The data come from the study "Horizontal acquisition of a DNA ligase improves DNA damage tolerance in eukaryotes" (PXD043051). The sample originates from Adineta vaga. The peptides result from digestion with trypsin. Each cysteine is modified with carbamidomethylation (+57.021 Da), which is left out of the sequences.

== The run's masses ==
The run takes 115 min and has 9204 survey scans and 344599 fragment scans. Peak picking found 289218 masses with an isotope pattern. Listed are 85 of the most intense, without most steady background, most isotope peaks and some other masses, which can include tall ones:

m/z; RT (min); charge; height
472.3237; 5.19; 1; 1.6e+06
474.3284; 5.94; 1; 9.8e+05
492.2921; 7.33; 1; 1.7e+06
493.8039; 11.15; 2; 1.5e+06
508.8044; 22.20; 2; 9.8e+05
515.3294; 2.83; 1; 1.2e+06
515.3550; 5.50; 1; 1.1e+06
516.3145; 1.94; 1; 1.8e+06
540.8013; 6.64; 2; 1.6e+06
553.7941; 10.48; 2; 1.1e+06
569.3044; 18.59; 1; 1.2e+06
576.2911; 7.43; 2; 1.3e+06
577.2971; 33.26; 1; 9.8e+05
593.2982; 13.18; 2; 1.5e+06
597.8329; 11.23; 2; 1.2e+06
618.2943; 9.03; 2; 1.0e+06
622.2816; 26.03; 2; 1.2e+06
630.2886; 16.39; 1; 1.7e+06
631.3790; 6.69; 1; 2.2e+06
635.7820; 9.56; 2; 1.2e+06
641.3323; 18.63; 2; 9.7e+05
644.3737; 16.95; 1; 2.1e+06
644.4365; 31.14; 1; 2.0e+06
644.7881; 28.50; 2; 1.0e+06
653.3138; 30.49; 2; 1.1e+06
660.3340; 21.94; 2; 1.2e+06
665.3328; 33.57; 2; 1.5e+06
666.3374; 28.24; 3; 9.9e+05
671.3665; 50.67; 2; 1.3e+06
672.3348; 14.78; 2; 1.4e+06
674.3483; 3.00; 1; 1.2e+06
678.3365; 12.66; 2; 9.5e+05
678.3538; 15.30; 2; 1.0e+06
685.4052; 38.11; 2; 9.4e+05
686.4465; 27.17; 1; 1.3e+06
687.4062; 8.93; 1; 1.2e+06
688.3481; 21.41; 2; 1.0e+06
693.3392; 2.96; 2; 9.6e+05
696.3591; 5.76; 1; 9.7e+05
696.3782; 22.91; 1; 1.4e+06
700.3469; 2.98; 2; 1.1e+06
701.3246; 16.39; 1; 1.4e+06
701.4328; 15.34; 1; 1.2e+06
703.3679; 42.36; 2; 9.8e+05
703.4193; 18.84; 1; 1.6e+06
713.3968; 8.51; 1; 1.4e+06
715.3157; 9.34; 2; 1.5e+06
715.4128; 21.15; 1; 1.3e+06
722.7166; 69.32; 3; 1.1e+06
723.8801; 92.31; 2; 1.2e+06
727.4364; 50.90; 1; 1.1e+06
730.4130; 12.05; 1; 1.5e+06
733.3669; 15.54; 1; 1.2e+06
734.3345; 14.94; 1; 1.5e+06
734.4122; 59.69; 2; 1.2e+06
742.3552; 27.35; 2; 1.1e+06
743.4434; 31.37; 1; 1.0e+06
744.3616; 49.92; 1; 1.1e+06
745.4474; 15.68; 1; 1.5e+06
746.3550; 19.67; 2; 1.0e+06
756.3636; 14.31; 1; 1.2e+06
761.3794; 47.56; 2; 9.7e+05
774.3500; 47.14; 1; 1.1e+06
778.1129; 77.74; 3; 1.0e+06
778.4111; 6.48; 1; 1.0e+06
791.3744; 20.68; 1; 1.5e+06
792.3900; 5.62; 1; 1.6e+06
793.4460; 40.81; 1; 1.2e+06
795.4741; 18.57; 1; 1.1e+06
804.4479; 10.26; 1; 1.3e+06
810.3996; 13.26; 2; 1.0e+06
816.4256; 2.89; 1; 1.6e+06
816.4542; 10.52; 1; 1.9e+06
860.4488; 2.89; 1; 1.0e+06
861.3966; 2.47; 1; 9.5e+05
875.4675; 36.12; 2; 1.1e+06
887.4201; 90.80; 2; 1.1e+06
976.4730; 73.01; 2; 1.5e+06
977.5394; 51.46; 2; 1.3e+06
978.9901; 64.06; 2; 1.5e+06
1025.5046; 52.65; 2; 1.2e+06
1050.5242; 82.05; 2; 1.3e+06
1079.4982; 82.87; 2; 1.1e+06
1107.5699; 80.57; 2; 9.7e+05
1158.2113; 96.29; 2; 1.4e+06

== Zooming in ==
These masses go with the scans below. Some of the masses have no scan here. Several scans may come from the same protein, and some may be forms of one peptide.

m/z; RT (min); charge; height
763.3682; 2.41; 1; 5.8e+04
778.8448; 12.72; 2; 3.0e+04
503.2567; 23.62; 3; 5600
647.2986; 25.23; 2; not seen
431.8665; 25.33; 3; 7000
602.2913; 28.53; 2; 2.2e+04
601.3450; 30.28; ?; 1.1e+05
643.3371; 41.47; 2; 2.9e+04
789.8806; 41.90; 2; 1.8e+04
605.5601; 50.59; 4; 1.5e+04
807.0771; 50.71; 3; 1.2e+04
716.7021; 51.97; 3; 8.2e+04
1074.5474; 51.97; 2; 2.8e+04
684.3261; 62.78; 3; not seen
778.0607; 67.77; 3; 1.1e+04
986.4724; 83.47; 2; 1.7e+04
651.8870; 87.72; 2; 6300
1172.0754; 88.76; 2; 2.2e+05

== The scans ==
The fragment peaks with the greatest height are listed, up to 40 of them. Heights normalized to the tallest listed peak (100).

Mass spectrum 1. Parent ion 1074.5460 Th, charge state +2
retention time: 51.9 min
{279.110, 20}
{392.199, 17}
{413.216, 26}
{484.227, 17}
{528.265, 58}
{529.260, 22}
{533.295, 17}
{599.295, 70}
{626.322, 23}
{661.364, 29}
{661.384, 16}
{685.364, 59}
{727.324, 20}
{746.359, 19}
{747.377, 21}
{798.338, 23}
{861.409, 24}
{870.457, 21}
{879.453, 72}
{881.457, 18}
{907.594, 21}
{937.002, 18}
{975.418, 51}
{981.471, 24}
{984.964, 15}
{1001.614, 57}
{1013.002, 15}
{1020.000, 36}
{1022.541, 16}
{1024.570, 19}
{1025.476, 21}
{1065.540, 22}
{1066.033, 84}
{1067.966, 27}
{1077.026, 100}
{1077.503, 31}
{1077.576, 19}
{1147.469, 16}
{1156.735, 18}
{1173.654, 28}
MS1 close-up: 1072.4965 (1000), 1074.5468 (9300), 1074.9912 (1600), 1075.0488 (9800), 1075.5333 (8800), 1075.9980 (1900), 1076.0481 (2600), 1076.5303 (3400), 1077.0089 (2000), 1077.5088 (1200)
Peak assignments: y5 at 533.295 | y6 +Q at 661.364 | y9 +KLV at 1001.614 | y11 +GD at 1173.654 | y16^2 at 879.453 | b4 at 528.265 | b5 +A at 599.295 | b6 +F at 746.359 | b8 +ND at 975.418 | b10 +GD at 1147.469 | y16-18^2 at 870.457 | precursor-18^2 at 1065.540 | precursor-17^2 at 1066.033
Possible identities:
- YNLHAFNDGDKLVQTVASR | good
Protein: Probable beta-glucosidase G (EDS130_LOCUS3468, A0A813QZX2, Adineta ricciae)

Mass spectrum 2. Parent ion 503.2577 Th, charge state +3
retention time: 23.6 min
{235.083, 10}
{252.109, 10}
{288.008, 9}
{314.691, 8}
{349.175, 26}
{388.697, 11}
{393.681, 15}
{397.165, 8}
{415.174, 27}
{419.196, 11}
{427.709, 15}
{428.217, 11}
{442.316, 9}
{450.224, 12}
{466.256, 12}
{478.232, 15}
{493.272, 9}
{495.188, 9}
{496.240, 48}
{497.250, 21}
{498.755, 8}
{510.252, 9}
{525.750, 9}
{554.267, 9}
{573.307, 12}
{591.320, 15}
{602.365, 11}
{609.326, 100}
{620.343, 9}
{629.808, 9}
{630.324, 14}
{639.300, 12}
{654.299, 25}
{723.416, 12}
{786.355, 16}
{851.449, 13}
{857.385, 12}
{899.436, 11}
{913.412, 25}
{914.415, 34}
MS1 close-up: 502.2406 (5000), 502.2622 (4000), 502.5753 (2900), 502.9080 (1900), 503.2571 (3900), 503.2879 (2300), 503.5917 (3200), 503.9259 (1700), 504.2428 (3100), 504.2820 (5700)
Peak assignments: y3 +N[Deamidated]SK at 349.175 | y4 +F at 496.240 | y5 +I at 609.326 | b7 at 786.355 | b8 +I at 899.436 | y4-18 at 478.232 | y5-18 at 591.320 | b6-18 at 654.299 | precursor-18^3 at 497.250
Possible identities:
- ENLIDSNIIFN[Deamidated]SK | speculative
Protein: Isopropylmalate dehydrogenase-like domain-containing protein (IZO911_LOCUS31620, A0A815AFH9, Adineta steineri), if the peptide is right

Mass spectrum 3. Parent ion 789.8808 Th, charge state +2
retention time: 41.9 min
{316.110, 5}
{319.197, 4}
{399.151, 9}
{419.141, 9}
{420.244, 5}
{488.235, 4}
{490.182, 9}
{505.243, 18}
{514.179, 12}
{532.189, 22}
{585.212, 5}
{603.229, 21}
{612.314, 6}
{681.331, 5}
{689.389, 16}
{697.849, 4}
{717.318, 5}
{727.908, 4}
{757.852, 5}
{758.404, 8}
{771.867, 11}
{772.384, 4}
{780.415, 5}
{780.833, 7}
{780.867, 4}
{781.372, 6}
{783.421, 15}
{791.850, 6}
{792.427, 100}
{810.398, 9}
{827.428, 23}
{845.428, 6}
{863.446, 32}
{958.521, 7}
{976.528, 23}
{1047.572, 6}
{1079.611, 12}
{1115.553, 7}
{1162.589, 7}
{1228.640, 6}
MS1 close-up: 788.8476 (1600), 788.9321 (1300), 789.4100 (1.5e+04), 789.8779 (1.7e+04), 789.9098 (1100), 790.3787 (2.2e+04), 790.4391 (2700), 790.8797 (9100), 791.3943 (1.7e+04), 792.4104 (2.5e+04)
Peak assignments: y3 +ATK at 319.197 | y4 +T at 420.244 | y7 +PTA at 689.389 | y9 +SS at 863.446 | y10 +L at 976.528 | y11 +A at 1047.572 | y12 +D at 1162.589 | b3 +[Acetyl]-ADS at 316.110 | b5 +TD at 532.189 | b6 +A at 603.229 | y8-18 at 758.404 | y9-18 at 845.428 | y10-18 at 958.521 | b4-18 at 399.151 | b5-18 at 514.179 | b6-18 at 585.212 | precursor-18^2 at 780.867 | precursor-17^2 at 781.372 | internal DSTD at 419.141
Possible identities:
- [Acetyl]-ADSTDALSSPTATATK | firm
Protein: Uncharacterized protein (XAT740_LOCUS41458, A0A815VMP2, Adineta ricciae)

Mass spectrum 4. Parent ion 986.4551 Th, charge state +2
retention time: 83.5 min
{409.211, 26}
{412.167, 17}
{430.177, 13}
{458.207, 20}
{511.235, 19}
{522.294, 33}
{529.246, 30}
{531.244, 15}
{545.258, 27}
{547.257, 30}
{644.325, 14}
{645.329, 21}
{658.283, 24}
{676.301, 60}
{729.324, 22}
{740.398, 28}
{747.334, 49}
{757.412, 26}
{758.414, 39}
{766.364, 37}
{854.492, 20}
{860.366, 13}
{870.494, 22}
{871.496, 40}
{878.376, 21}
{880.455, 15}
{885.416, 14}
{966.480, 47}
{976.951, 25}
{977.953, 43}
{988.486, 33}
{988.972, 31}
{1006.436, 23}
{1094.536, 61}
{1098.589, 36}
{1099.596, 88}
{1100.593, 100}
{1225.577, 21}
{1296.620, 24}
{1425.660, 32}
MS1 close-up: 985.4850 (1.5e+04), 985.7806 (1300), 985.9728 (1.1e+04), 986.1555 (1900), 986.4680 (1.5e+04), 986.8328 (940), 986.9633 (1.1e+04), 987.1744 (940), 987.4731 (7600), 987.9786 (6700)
Peak assignments: y3 +FDK at 409.211 | y4 +L at 522.294 | y6 +DE at 766.364 | y8 +SI at 966.480 | y9 +Q at 1094.536 | y10 +M at 1225.577 | y11 +A at 1296.620 | y12 +E at 1425.660 | y16^2 at 885.416 | b6 at 547.257 | b7 +E at 676.301 | b8 +A at 747.334 | b9 +M at 878.376 | b10 +Q at 1006.436 | b5-18 at 430.177 | b6-18 at 529.246 | b7-18 at 658.283 | b8-18 at 729.324 | b9-18 at 860.366 | precursor-17^2 at 977.953
Possible identities:
- MAASSVEAMQSIDELFDK | firm
Protein: DNA polymerase delta small subunit (EDS130_LOCUS16889, A0A814JNQ2, Adineta ricciae)

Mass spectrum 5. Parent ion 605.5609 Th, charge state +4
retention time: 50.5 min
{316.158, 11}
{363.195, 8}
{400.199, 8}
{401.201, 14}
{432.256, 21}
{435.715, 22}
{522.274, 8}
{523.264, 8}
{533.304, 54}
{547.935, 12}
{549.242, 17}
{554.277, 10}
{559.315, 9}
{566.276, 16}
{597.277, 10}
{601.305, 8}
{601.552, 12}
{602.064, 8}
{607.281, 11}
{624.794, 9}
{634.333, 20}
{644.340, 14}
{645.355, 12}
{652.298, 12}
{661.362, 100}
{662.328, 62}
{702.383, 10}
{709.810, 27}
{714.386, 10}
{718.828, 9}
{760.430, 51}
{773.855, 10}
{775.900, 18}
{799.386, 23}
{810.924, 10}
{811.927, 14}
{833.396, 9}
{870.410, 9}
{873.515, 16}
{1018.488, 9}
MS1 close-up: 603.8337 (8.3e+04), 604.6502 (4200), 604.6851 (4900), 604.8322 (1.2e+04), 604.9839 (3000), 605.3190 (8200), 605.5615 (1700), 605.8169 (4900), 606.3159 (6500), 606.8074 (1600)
Relative to scan 1, the neutral mass is about 271.14 Da heavier. Recurring here: that scan's y5 and y6. Moved by the same mass: that scan's b4 to 799.386 (b6 here).
Peak assignments: y4 at 432.256 | y5 +T at 533.304 | y6 +Q at 661.362 | y7 +V at 760.430 | y8 +L at 873.515 | y15^2 at 810.924 | b4 at 549.242 | b5 +L at 662.328 | b6 +H at 799.386 | b6^2 at 400.199 | b7^2 +A at 435.715 | b9^2 +FN at 566.276 | b11^2 +DG at 652.298 | b12^2 +D at 709.810 | b13^2 +K at 773.855 | y3-17 at 316.158 | y6-17 at 644.340 | a5 at 634.333 | precursor-17^4 at 601.305 | precursor-17^4 iso1 at 601.552
Possible identities:
- DRYNLHAFNDGDKLVQTVASR | firm
Protein: Probable beta-glucosidase G (EDS130_LOCUS3468, A0A813QZX2, Adineta ricciae)

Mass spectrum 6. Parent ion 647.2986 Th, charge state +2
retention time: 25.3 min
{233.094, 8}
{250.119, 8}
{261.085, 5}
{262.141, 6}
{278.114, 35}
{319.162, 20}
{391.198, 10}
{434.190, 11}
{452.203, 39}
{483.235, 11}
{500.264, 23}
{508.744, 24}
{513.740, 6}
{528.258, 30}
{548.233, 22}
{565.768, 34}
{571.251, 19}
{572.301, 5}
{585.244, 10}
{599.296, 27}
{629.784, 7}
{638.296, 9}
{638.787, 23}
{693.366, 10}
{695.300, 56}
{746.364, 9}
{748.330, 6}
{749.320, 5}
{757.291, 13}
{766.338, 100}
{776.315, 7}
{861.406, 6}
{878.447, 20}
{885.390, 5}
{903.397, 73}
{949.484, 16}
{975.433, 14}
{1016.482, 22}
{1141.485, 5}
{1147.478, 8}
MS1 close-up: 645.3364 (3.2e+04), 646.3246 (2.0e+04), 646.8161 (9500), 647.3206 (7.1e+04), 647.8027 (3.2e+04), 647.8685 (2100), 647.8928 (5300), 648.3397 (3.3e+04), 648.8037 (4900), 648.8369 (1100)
Relative to scan 1, this peptide measures about 854.49 Da lighter. Recurring here: that scan's b4, b5, b6, b8 and b10. Moved by the same mass, divided by the ion's charge: that scan's y11 to 319.162 (y3 here), y16^2 to 452.203 (y8^2 here).
Peak assignments: y2 +DK at 262.141 | y3 +G at 319.162 | y4 +D at 434.190 | y5 +N at 548.233 | y6 +F at 695.300 | y7 +A at 766.338 | y8 +H at 903.397 | y8^2 at 452.203 | y9 +L at 1016.482 | y9^2 at 508.744 | y10^2 +N at 565.768 | b2 +YN at 278.114 | b3 +L at 391.198 | b4 +H at 528.258 | b5 +A at 599.296 | b6 +F at 746.364 | b8 +ND at 975.433 | b10 +GD at 1147.478 | y7-18 at 748.330 | y8-18 at 885.390 | b2-17 at 261.085 | a2 at 250.119 | a4 at 500.264 | precursor-18^2 at 638.296 | precursor-17^2 at 638.787
Possible identities:
- YNLHAFNDGDK | firm
Protein: Probable beta-glucosidase G (EDS130_LOCUS3468, A0A813QZX2, Adineta ricciae)

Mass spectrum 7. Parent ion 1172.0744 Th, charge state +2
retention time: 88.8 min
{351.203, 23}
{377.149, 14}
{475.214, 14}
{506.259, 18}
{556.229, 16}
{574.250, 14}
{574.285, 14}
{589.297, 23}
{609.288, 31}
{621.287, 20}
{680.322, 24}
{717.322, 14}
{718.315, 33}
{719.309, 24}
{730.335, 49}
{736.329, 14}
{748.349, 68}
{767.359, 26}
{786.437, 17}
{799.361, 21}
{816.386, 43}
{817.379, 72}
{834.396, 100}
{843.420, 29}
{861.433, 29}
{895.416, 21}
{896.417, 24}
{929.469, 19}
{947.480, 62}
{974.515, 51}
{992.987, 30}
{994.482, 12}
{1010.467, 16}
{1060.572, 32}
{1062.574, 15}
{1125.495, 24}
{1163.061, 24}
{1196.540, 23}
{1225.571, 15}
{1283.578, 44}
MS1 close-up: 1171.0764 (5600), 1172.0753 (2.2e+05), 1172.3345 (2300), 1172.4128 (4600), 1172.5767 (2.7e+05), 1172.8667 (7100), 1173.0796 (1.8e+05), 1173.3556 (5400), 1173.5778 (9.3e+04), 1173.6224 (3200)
Peak assignments: none made
Possible identities: unidentified

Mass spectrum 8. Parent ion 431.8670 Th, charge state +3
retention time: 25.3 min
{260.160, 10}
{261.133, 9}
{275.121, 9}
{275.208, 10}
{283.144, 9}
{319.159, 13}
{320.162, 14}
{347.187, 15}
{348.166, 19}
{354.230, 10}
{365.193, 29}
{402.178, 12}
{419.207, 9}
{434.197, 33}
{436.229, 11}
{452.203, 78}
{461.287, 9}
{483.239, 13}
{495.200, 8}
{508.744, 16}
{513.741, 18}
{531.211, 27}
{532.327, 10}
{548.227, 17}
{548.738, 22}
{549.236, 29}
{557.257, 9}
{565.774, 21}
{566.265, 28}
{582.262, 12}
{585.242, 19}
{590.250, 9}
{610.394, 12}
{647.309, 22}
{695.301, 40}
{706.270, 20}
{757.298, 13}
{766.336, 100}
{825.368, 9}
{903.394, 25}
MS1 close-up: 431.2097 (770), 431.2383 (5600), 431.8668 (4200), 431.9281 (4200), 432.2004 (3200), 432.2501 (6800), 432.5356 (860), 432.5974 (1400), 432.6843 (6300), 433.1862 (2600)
Same neutral mass as scan 6, in a different charge state and at about the same time. Recurring here: that scan's y3, y5, y6, y7, y8, y8^2, y9^2 and y10^2.
Peak assignments: y3 +GDK at 319.159 | y5 +ND at 548.227 | y6 +F at 695.301 | y7 +A at 766.336 | y8 +H at 903.394 | y8^2 at 452.203 | y9^2 +L at 508.744 | y10^2 +N at 565.774 | y5-17 at 531.211 | y10-17^2 at 557.257 | b5-17 at 582.262 | internal NLH at 365.193 | internal NLHA at 436.229
Possible identities:
- YNLHAFNDGDK | firm
Protein: Probable beta-glucosidase G (EDS130_LOCUS3468, A0A813QZX2, Adineta ricciae)

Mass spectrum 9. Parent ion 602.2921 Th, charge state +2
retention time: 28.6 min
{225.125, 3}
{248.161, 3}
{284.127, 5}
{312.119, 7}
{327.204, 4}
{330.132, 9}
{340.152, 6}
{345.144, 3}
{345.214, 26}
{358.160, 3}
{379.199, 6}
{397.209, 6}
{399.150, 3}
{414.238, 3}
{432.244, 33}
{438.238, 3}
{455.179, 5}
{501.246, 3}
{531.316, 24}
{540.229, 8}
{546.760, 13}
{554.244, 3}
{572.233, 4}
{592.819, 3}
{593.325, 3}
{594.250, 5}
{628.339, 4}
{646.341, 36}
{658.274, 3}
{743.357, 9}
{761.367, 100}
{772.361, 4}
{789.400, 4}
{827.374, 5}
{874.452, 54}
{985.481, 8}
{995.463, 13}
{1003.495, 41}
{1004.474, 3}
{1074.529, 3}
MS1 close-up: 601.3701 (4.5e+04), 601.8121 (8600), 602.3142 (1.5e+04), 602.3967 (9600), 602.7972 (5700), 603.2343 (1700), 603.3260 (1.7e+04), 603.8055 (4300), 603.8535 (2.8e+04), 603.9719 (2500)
Peak assignments: y2 +TK at 248.161 | y3 +P at 345.214 | y4 +S at 432.244 | y5 +V at 531.316 | y6 +D at 646.341 | y7 +D at 761.367 | y8 +L at 874.452 | y9 +E at 1003.495 | y10 +A at 1074.529 | b3 +EAE at 330.132 | y3-18 at 327.204 | y4-18 at 414.238 | y7-18 at 743.357 | y9-18 at 985.481 | b3-18 at 312.119 | b5-18 at 540.229 | internal ELD-18 at 340.152 | internal ELD at 358.160
Possible identities:
- EAELDDVSPTK | firm
Protein: a variant or close relative of Uncharacterized protein (XAT740_LOCUS41458, A0A815VMP2, Adineta ricciae)

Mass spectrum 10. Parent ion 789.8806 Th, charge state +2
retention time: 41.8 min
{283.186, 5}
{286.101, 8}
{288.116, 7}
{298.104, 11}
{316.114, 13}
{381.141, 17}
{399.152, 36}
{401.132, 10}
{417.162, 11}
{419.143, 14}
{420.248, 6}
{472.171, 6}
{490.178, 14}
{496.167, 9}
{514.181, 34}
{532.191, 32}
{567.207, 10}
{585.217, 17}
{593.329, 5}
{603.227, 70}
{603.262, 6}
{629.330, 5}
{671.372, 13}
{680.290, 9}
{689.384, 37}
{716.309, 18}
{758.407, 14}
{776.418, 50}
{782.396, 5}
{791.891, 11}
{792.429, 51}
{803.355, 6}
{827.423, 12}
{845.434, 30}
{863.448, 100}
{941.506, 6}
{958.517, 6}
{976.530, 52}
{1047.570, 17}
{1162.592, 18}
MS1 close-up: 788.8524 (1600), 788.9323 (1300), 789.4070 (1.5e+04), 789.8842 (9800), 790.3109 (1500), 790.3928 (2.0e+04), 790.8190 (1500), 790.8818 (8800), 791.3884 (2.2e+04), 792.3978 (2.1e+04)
Same precursor as scan 3 and at about the same time. Recurring here: scan 3's b5, b6, y4, y7, y9, y10, y11 and y12.
Peak assignments: y4 at 420.248 | y7 +PTA at 689.384 | y8 +S at 776.418 | y9 +S at 863.448 | y10 +L at 976.530 | y11 +A at 1047.570 | y12 +D at 1162.592 | b3 +[Acetyl]-ADS at 316.114 | b4 +T at 417.162 | b5 +D at 532.191 | b6 +A at 603.227 | b7 +L at 716.309 | b8 +S at 803.355 | y7-18 at 671.372 | y8-18 at 758.407 | y9-18 at 845.434 | y10-18 at 958.517 | b3-18 at 298.104 | b4-18 at 399.152 | b5-18 at 514.181 | b6-18 at 585.217 | a3 at 288.116 | internal DSTD at 419.143
Possible identities:
- [Acetyl]-ADSTDALSSPTATATK | firm
Protein: Uncharacterized protein (XAT740_LOCUS41458, A0A815VMP2, Adineta ricciae)

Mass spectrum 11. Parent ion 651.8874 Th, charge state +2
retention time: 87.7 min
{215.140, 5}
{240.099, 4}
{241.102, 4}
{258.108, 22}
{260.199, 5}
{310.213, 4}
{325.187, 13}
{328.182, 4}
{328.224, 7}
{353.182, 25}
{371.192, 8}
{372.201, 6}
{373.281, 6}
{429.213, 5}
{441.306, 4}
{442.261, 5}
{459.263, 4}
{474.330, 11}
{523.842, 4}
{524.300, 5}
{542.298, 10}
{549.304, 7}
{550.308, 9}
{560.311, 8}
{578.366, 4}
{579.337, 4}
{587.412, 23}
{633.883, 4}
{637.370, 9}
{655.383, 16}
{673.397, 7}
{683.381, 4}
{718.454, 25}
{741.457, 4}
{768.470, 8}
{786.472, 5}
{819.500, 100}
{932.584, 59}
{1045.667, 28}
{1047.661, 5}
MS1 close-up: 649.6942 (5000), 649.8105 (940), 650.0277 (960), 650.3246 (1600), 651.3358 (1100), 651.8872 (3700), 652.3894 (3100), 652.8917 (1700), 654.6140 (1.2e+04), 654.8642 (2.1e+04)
Peak assignments: y2 +LK at 260.199 | y3 +L at 373.281 | y4 +T at 474.330 | y5 +L at 587.412 | y6 +M at 718.454 | y7 +T at 819.500 | y8 +L at 932.584 | y9 +I at 1045.667 | b2 +EQ at 258.108 | b3 +I at 371.192 | y10-18^2 at 578.366 | b2-18 at 240.099 | b3-18 at 353.182 | internal LT at 215.140 | internal ILT-18 at 310.213 | internal ILT at 328.224 | internal LTLL at 441.306 | internal ILTM at 459.263
Possible identities:
- EQILTMLTLLK | firm
Protein: Nucleolar pre-ribosomal-associated protein 1 (OKA104_LOCUS3484, A0A818JNZ2, Adineta steineri)

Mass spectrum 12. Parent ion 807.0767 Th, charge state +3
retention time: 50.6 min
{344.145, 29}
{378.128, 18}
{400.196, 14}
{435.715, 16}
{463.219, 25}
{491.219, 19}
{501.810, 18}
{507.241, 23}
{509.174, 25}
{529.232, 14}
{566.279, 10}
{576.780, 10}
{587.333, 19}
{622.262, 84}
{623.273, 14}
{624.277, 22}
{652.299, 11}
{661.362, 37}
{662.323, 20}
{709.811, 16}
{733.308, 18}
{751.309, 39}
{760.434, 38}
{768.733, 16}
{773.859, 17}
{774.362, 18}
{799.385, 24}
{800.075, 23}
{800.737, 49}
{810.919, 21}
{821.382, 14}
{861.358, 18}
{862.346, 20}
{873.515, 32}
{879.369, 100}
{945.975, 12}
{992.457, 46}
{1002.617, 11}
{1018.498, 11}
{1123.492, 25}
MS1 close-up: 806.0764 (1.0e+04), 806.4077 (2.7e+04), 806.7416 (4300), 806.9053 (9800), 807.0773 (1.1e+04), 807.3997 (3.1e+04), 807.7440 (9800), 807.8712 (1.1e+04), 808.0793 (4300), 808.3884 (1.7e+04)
Same neutral mass as scan 5, in a different charge state and at about the same time. Recurring here: scan 5's b9^2, b11^2, b12^2, b13^2, y6, y7, y8 and y15^2.
Peak assignments: y6 at 661.362 | y7 +V at 760.434 | y8 +L at 873.515 | y11^2 +GDK at 587.333 | y15^2 at 810.919 | y20^3 at 768.733 | b5 at 662.323 | b6 +H at 799.385 | b6^2 at 400.196 | b7^2 +A at 435.715 | b9^2 +FN at 566.279 | b11^2 +DG at 652.299 | b12^2 +D at 709.811 | b13^2 +K at 773.859 | b14-18^2 at 821.382 | b13^2 iso1 at 774.362
Possible identities:
- DRYNLHAFNDGDKLVQTVASR | firm
Protein: Probable beta-glucosidase G (EDS130_LOCUS3468, A0A813QZX2, Adineta ricciae)

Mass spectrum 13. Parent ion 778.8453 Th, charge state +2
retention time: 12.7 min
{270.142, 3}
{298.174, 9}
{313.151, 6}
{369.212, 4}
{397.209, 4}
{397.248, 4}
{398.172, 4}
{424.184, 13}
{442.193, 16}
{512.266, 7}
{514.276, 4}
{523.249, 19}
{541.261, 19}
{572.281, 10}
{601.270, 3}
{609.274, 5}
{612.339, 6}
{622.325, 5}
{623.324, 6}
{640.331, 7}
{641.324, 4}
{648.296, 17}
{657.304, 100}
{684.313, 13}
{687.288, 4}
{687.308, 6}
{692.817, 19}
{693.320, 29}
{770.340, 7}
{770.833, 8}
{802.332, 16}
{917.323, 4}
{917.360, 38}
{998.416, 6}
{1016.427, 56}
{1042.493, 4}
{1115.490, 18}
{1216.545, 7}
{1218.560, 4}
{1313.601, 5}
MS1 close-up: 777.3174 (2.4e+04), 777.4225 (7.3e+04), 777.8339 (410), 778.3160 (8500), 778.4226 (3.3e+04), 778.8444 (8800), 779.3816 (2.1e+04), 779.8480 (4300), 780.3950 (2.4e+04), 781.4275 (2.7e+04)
Peak assignments: y5 at 572.281 | y6 +D at 687.308 | y7 +D at 802.332 | y8 +D at 917.360 | y9 +V at 1016.427 | y10 +V at 1115.490 | y11 +T at 1216.545 | y12 +P at 1313.601 | y12^2 at 657.304 | y13^2 +A at 692.817 | b5 at 442.193 | b6 +V at 541.261 | b7 +V at 640.331 | y9-18 at 998.416 | y12-18^2 at 648.296 | y13-17^2 at 684.313 | b5-18 at 424.184 | b6-18 at 523.249 | b7-18 at 622.325 | a7 at 612.339 | precursor-17^2 at 770.340 | internal PTV at 298.174 | internal APTV at 369.212 | internal PTVV at 397.248 | y13^2 iso1 at 693.320
Possible identities:
- GDAPTVVDDDSSNHK | firm
Protein: Uncharacterized protein (XAT740_LOCUS41458, A0A815VMP2, Adineta ricciae)

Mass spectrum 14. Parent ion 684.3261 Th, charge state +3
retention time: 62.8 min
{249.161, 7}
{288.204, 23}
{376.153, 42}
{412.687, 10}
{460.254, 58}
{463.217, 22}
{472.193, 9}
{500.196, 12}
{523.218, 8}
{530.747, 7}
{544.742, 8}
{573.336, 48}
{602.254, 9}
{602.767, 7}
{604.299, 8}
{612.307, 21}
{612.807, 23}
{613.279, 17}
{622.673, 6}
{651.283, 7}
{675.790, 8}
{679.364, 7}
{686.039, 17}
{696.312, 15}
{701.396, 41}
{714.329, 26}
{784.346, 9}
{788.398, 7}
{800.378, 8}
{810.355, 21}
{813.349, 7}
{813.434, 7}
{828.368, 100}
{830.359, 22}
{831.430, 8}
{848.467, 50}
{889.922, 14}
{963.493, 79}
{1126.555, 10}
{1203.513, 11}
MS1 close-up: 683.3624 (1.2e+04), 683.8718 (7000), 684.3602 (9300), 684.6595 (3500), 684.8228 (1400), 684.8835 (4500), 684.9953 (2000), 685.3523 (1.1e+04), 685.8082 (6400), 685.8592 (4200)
Peak assignments: y2 +LR at 288.204 | y4 +GD at 460.254 | y5 +I at 573.336 | y6 +Q at 701.396 | y7 +F at 848.467 | y8 +D at 963.493 | y9 +Y at 1126.555 | y10^2 +P at 612.307 | b4 at 500.196 | b5 +L at 613.279 | b6 +T at 714.329 | b7 +N at 828.368 | b8^2 +P at 463.217 | b9^2 +Y at 544.742 | b10 +D at 1203.513 | b10^2 at 602.254 | b11^2 +F at 675.790 | y7-17 at 831.430 | b6-18 at 696.312 | b7-18 at 810.355 | a7 at 800.378 | internal PYD at 376.153 | internal PYDF at 523.218 | internal PYDFQ at 651.283 | y10^2 iso1 at 612.807
Possible identities:
- TTHCLTNPYDFQIGDLR | firm
Protein: DNA polymerase delta small subunit (EDS130_LOCUS16889, A0A814JNQ2, Adineta ricciae)

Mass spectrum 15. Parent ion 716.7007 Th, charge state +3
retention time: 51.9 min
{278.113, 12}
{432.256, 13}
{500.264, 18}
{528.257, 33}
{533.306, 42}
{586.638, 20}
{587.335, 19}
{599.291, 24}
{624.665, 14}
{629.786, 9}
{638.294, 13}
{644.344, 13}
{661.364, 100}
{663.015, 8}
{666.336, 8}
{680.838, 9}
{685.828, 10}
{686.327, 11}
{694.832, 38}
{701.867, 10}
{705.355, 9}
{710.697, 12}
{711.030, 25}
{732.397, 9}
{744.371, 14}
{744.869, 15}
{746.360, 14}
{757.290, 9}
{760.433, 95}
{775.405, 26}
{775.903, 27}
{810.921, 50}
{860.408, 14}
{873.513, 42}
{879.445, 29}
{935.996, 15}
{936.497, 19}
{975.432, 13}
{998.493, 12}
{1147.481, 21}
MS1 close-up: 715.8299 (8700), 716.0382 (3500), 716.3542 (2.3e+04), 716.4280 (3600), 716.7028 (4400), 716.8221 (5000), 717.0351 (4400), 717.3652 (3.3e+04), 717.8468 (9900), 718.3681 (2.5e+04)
Same neutral mass as scan 1, at another charge and at about the same time. Recurring here: that scan's b4, b5, b6, b8, b10, y5, y6 and y16^2.
Peak assignments: y4 at 432.256 | y5 +T at 533.306 | y6 +Q at 661.364 | y7 +V at 760.433 | y8 +L at 873.513 | y11^2 +GDK at 587.335 | y13^2 +ND at 701.867 | y14^2 +F at 775.405 | y15^2 +A at 810.921 | y16^2 +H at 879.445 | y16^3 at 586.638 | y17^2 +L at 935.996 | b2 +YN at 278.113 | b4 +LH at 528.257 | b5 +A at 599.291 | b6 +F at 746.360 | b7 +N at 860.408 | b8 +D at 975.432 | b10 +GD at 1147.481 | b11^2 +K at 638.294 | b12^2 +L at 694.832 | b13^2 +V at 744.371 | y6-17 at 644.344 | b11-17^2 at 629.786 | b12-18^2 at 685.828 | b12-17^2 at 686.327 | a4 at 500.264 | precursor-18^3 at 710.697 | precursor-17^3 at 711.030 | b13^2 iso1 at 744.869 | y14^2 iso1 at 775.903 | y17^2 iso1 at 936.497
Possible identities:
- YNLHAFNDGDKLVQTVASR | firm
Protein: Probable beta-glucosidase G (EDS130_LOCUS3468, A0A813QZX2, Adineta ricciae)

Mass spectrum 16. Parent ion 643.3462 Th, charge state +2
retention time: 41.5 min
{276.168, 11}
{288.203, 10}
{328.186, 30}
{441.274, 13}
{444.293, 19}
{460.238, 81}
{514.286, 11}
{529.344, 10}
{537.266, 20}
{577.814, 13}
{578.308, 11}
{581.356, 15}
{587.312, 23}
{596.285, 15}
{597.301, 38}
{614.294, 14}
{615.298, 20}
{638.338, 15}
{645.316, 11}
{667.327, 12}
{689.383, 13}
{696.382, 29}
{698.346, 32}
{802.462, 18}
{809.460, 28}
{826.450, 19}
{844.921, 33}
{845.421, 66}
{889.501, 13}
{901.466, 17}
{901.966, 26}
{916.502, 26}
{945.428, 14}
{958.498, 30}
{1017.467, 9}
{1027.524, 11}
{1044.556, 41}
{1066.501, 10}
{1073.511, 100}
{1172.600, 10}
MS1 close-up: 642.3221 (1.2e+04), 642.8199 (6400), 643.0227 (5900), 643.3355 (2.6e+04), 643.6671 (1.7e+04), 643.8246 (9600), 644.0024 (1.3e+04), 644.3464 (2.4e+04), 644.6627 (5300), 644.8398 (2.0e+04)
Peak assignments: y4 at 460.238 | y5 +H at 597.301 | y6 +T at 698.346 | y7 +F at 845.421 | y8 +L at 958.498 | y9 +D at 1073.511 | y9^2 at 537.266 | y10 +V at 1172.600 | b3 +LVD at 328.186 | b4 +L at 441.274 | b6 +FT at 689.383 | b7 +H at 826.450
Possible identities:
- LVDLFTHPESK | firm
Protein: Nucleolar pre-ribosomal-associated protein 1 (OKA104_LOCUS3484, A0A818JNZ2, Adineta steineri)

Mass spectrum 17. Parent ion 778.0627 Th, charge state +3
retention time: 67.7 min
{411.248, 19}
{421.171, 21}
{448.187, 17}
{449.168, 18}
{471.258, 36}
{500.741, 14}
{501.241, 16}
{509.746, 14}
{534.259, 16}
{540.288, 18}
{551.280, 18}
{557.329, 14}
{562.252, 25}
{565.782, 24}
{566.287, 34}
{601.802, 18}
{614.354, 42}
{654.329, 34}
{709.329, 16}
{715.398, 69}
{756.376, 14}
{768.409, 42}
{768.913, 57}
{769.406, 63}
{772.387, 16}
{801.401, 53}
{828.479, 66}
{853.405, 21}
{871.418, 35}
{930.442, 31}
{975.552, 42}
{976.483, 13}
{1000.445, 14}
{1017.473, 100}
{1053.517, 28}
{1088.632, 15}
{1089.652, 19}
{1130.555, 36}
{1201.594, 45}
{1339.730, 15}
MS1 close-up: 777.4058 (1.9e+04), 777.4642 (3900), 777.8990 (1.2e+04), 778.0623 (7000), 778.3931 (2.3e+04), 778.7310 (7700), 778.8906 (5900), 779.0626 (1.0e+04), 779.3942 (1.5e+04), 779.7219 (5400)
Peak assignments: y3 +HVR at 411.248 | y4 +E at 540.288 | y5 +N at 654.329 | y6 +F at 801.401 | y7 +E at 930.442 | y8 +S at 1017.473 | y9 +L at 1130.555 | y9^2 at 565.782 | y10 +A at 1201.594 | b4 at 471.258 | b8 at 871.418 | b9^2 +F at 509.746 | b10^2 +L at 566.287 | b11^2 +A at 601.802 | y8-17 at 1000.445 | b5-17 at 551.280 | b8-18 at 853.405 | b9-18^2 at 500.741 | precursor-17^3 at 772.387 | b9-18^2 iso1 at 501.241
Possible identities:
- NLKDPESSFLALSEFNEHVR | firm
Protein: Nucleolar pre-ribosomal-associated protein 1 (OKA104_LOCUS3484, A0A818JNZ2, Adineta steineri)

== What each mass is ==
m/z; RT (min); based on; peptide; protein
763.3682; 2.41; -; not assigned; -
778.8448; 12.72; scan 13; GDAPTVVDDDSSNHK; Uncharacterized protein (A0A815VMP2)
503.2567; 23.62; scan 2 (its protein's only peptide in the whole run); ENLIDSNIIFN[Deamidated]SK (only a guess); Isopropylmalate dehydrogenase-like domain-containing protein (A0A815AFH9), if the peptide is right (rests on one peptide)
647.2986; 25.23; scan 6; YNLHAFNDGDK; Probable beta-glucosidase G (A0A813QZX2)
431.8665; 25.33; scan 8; YNLHAFNDGDK; Probable beta-glucosidase G (A0A813QZX2)
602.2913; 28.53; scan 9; EAELDDVSPTK; a variant or close relative of Uncharacterized protein (A0A815VMP2)
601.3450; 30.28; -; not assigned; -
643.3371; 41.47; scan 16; LVDLFTHPESK; Nucleolar pre-ribosomal-associated protein 1 (A0A818JNZ2)
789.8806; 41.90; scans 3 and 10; [Acetyl]-ADSTDALSSPTATATK; Uncharacterized protein (A0A815VMP2)
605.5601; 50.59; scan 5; DRYNLHAFNDGDKLVQTVASR; Probable beta-glucosidase G (A0A813QZX2)
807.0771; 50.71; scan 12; DRYNLHAFNDGDKLVQTVASR; Probable beta-glucosidase G (A0A813QZX2)
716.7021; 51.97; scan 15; YNLHAFNDGDKLVQTVASR; Probable beta-glucosidase G (A0A813QZX2)
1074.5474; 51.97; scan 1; YNLHAFNDGDKLVQTVASR; Probable beta-glucosidase G (A0A813QZX2)
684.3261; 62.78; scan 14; TTHCLTNPYDFQIGDLR; DNA polymerase delta small subunit (A0A814JNQ2)
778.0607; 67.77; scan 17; NLKDPESSFLALSEFNEHVR; Nucleolar pre-ribosomal-associated protein 1 (A0A818JNZ2)
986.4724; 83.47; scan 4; MAASSVEAMQSIDELFDK; DNA polymerase delta small subunit (A0A814JNQ2)
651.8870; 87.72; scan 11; EQILTMLTLLK; Nucleolar pre-ribosomal-associated protein 1 (A0A818JNZ2)
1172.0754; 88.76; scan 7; not assigned; -

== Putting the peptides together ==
- Scans 1, 5, 6, 8, 12 and 15: 3 peptides of Probable beta-glucosidase G (EDS130_LOCUS3468, A0A813QZX2, Adineta ricciae). These scans cover residues 485-505 of its 752 residues.
- Scans 3, 9, 10 and 13: 3 peptides of Uncharacterized protein (XAT740_LOCUS41458, A0A815VMP2, Adineta ricciae) or of its close relatives.
- Scans 4 and 14: 2 peptides of DNA polymerase delta small subunit (EDS130_LOCUS16889, A0A814JNQ2, Adineta ricciae). These scans cover residues 333-350 and 389-405 of its 526 residues.
- Scans 11, 16 and 17: 3 peptides of Nucleolar pre-ribosomal-associated protein 1 (OKA104_LOCUS3484, A0A818JNZ2, Adineta steineri). These scans cover residues 32-51, 1469-1479 and 1500-1510 of its 1570 residues.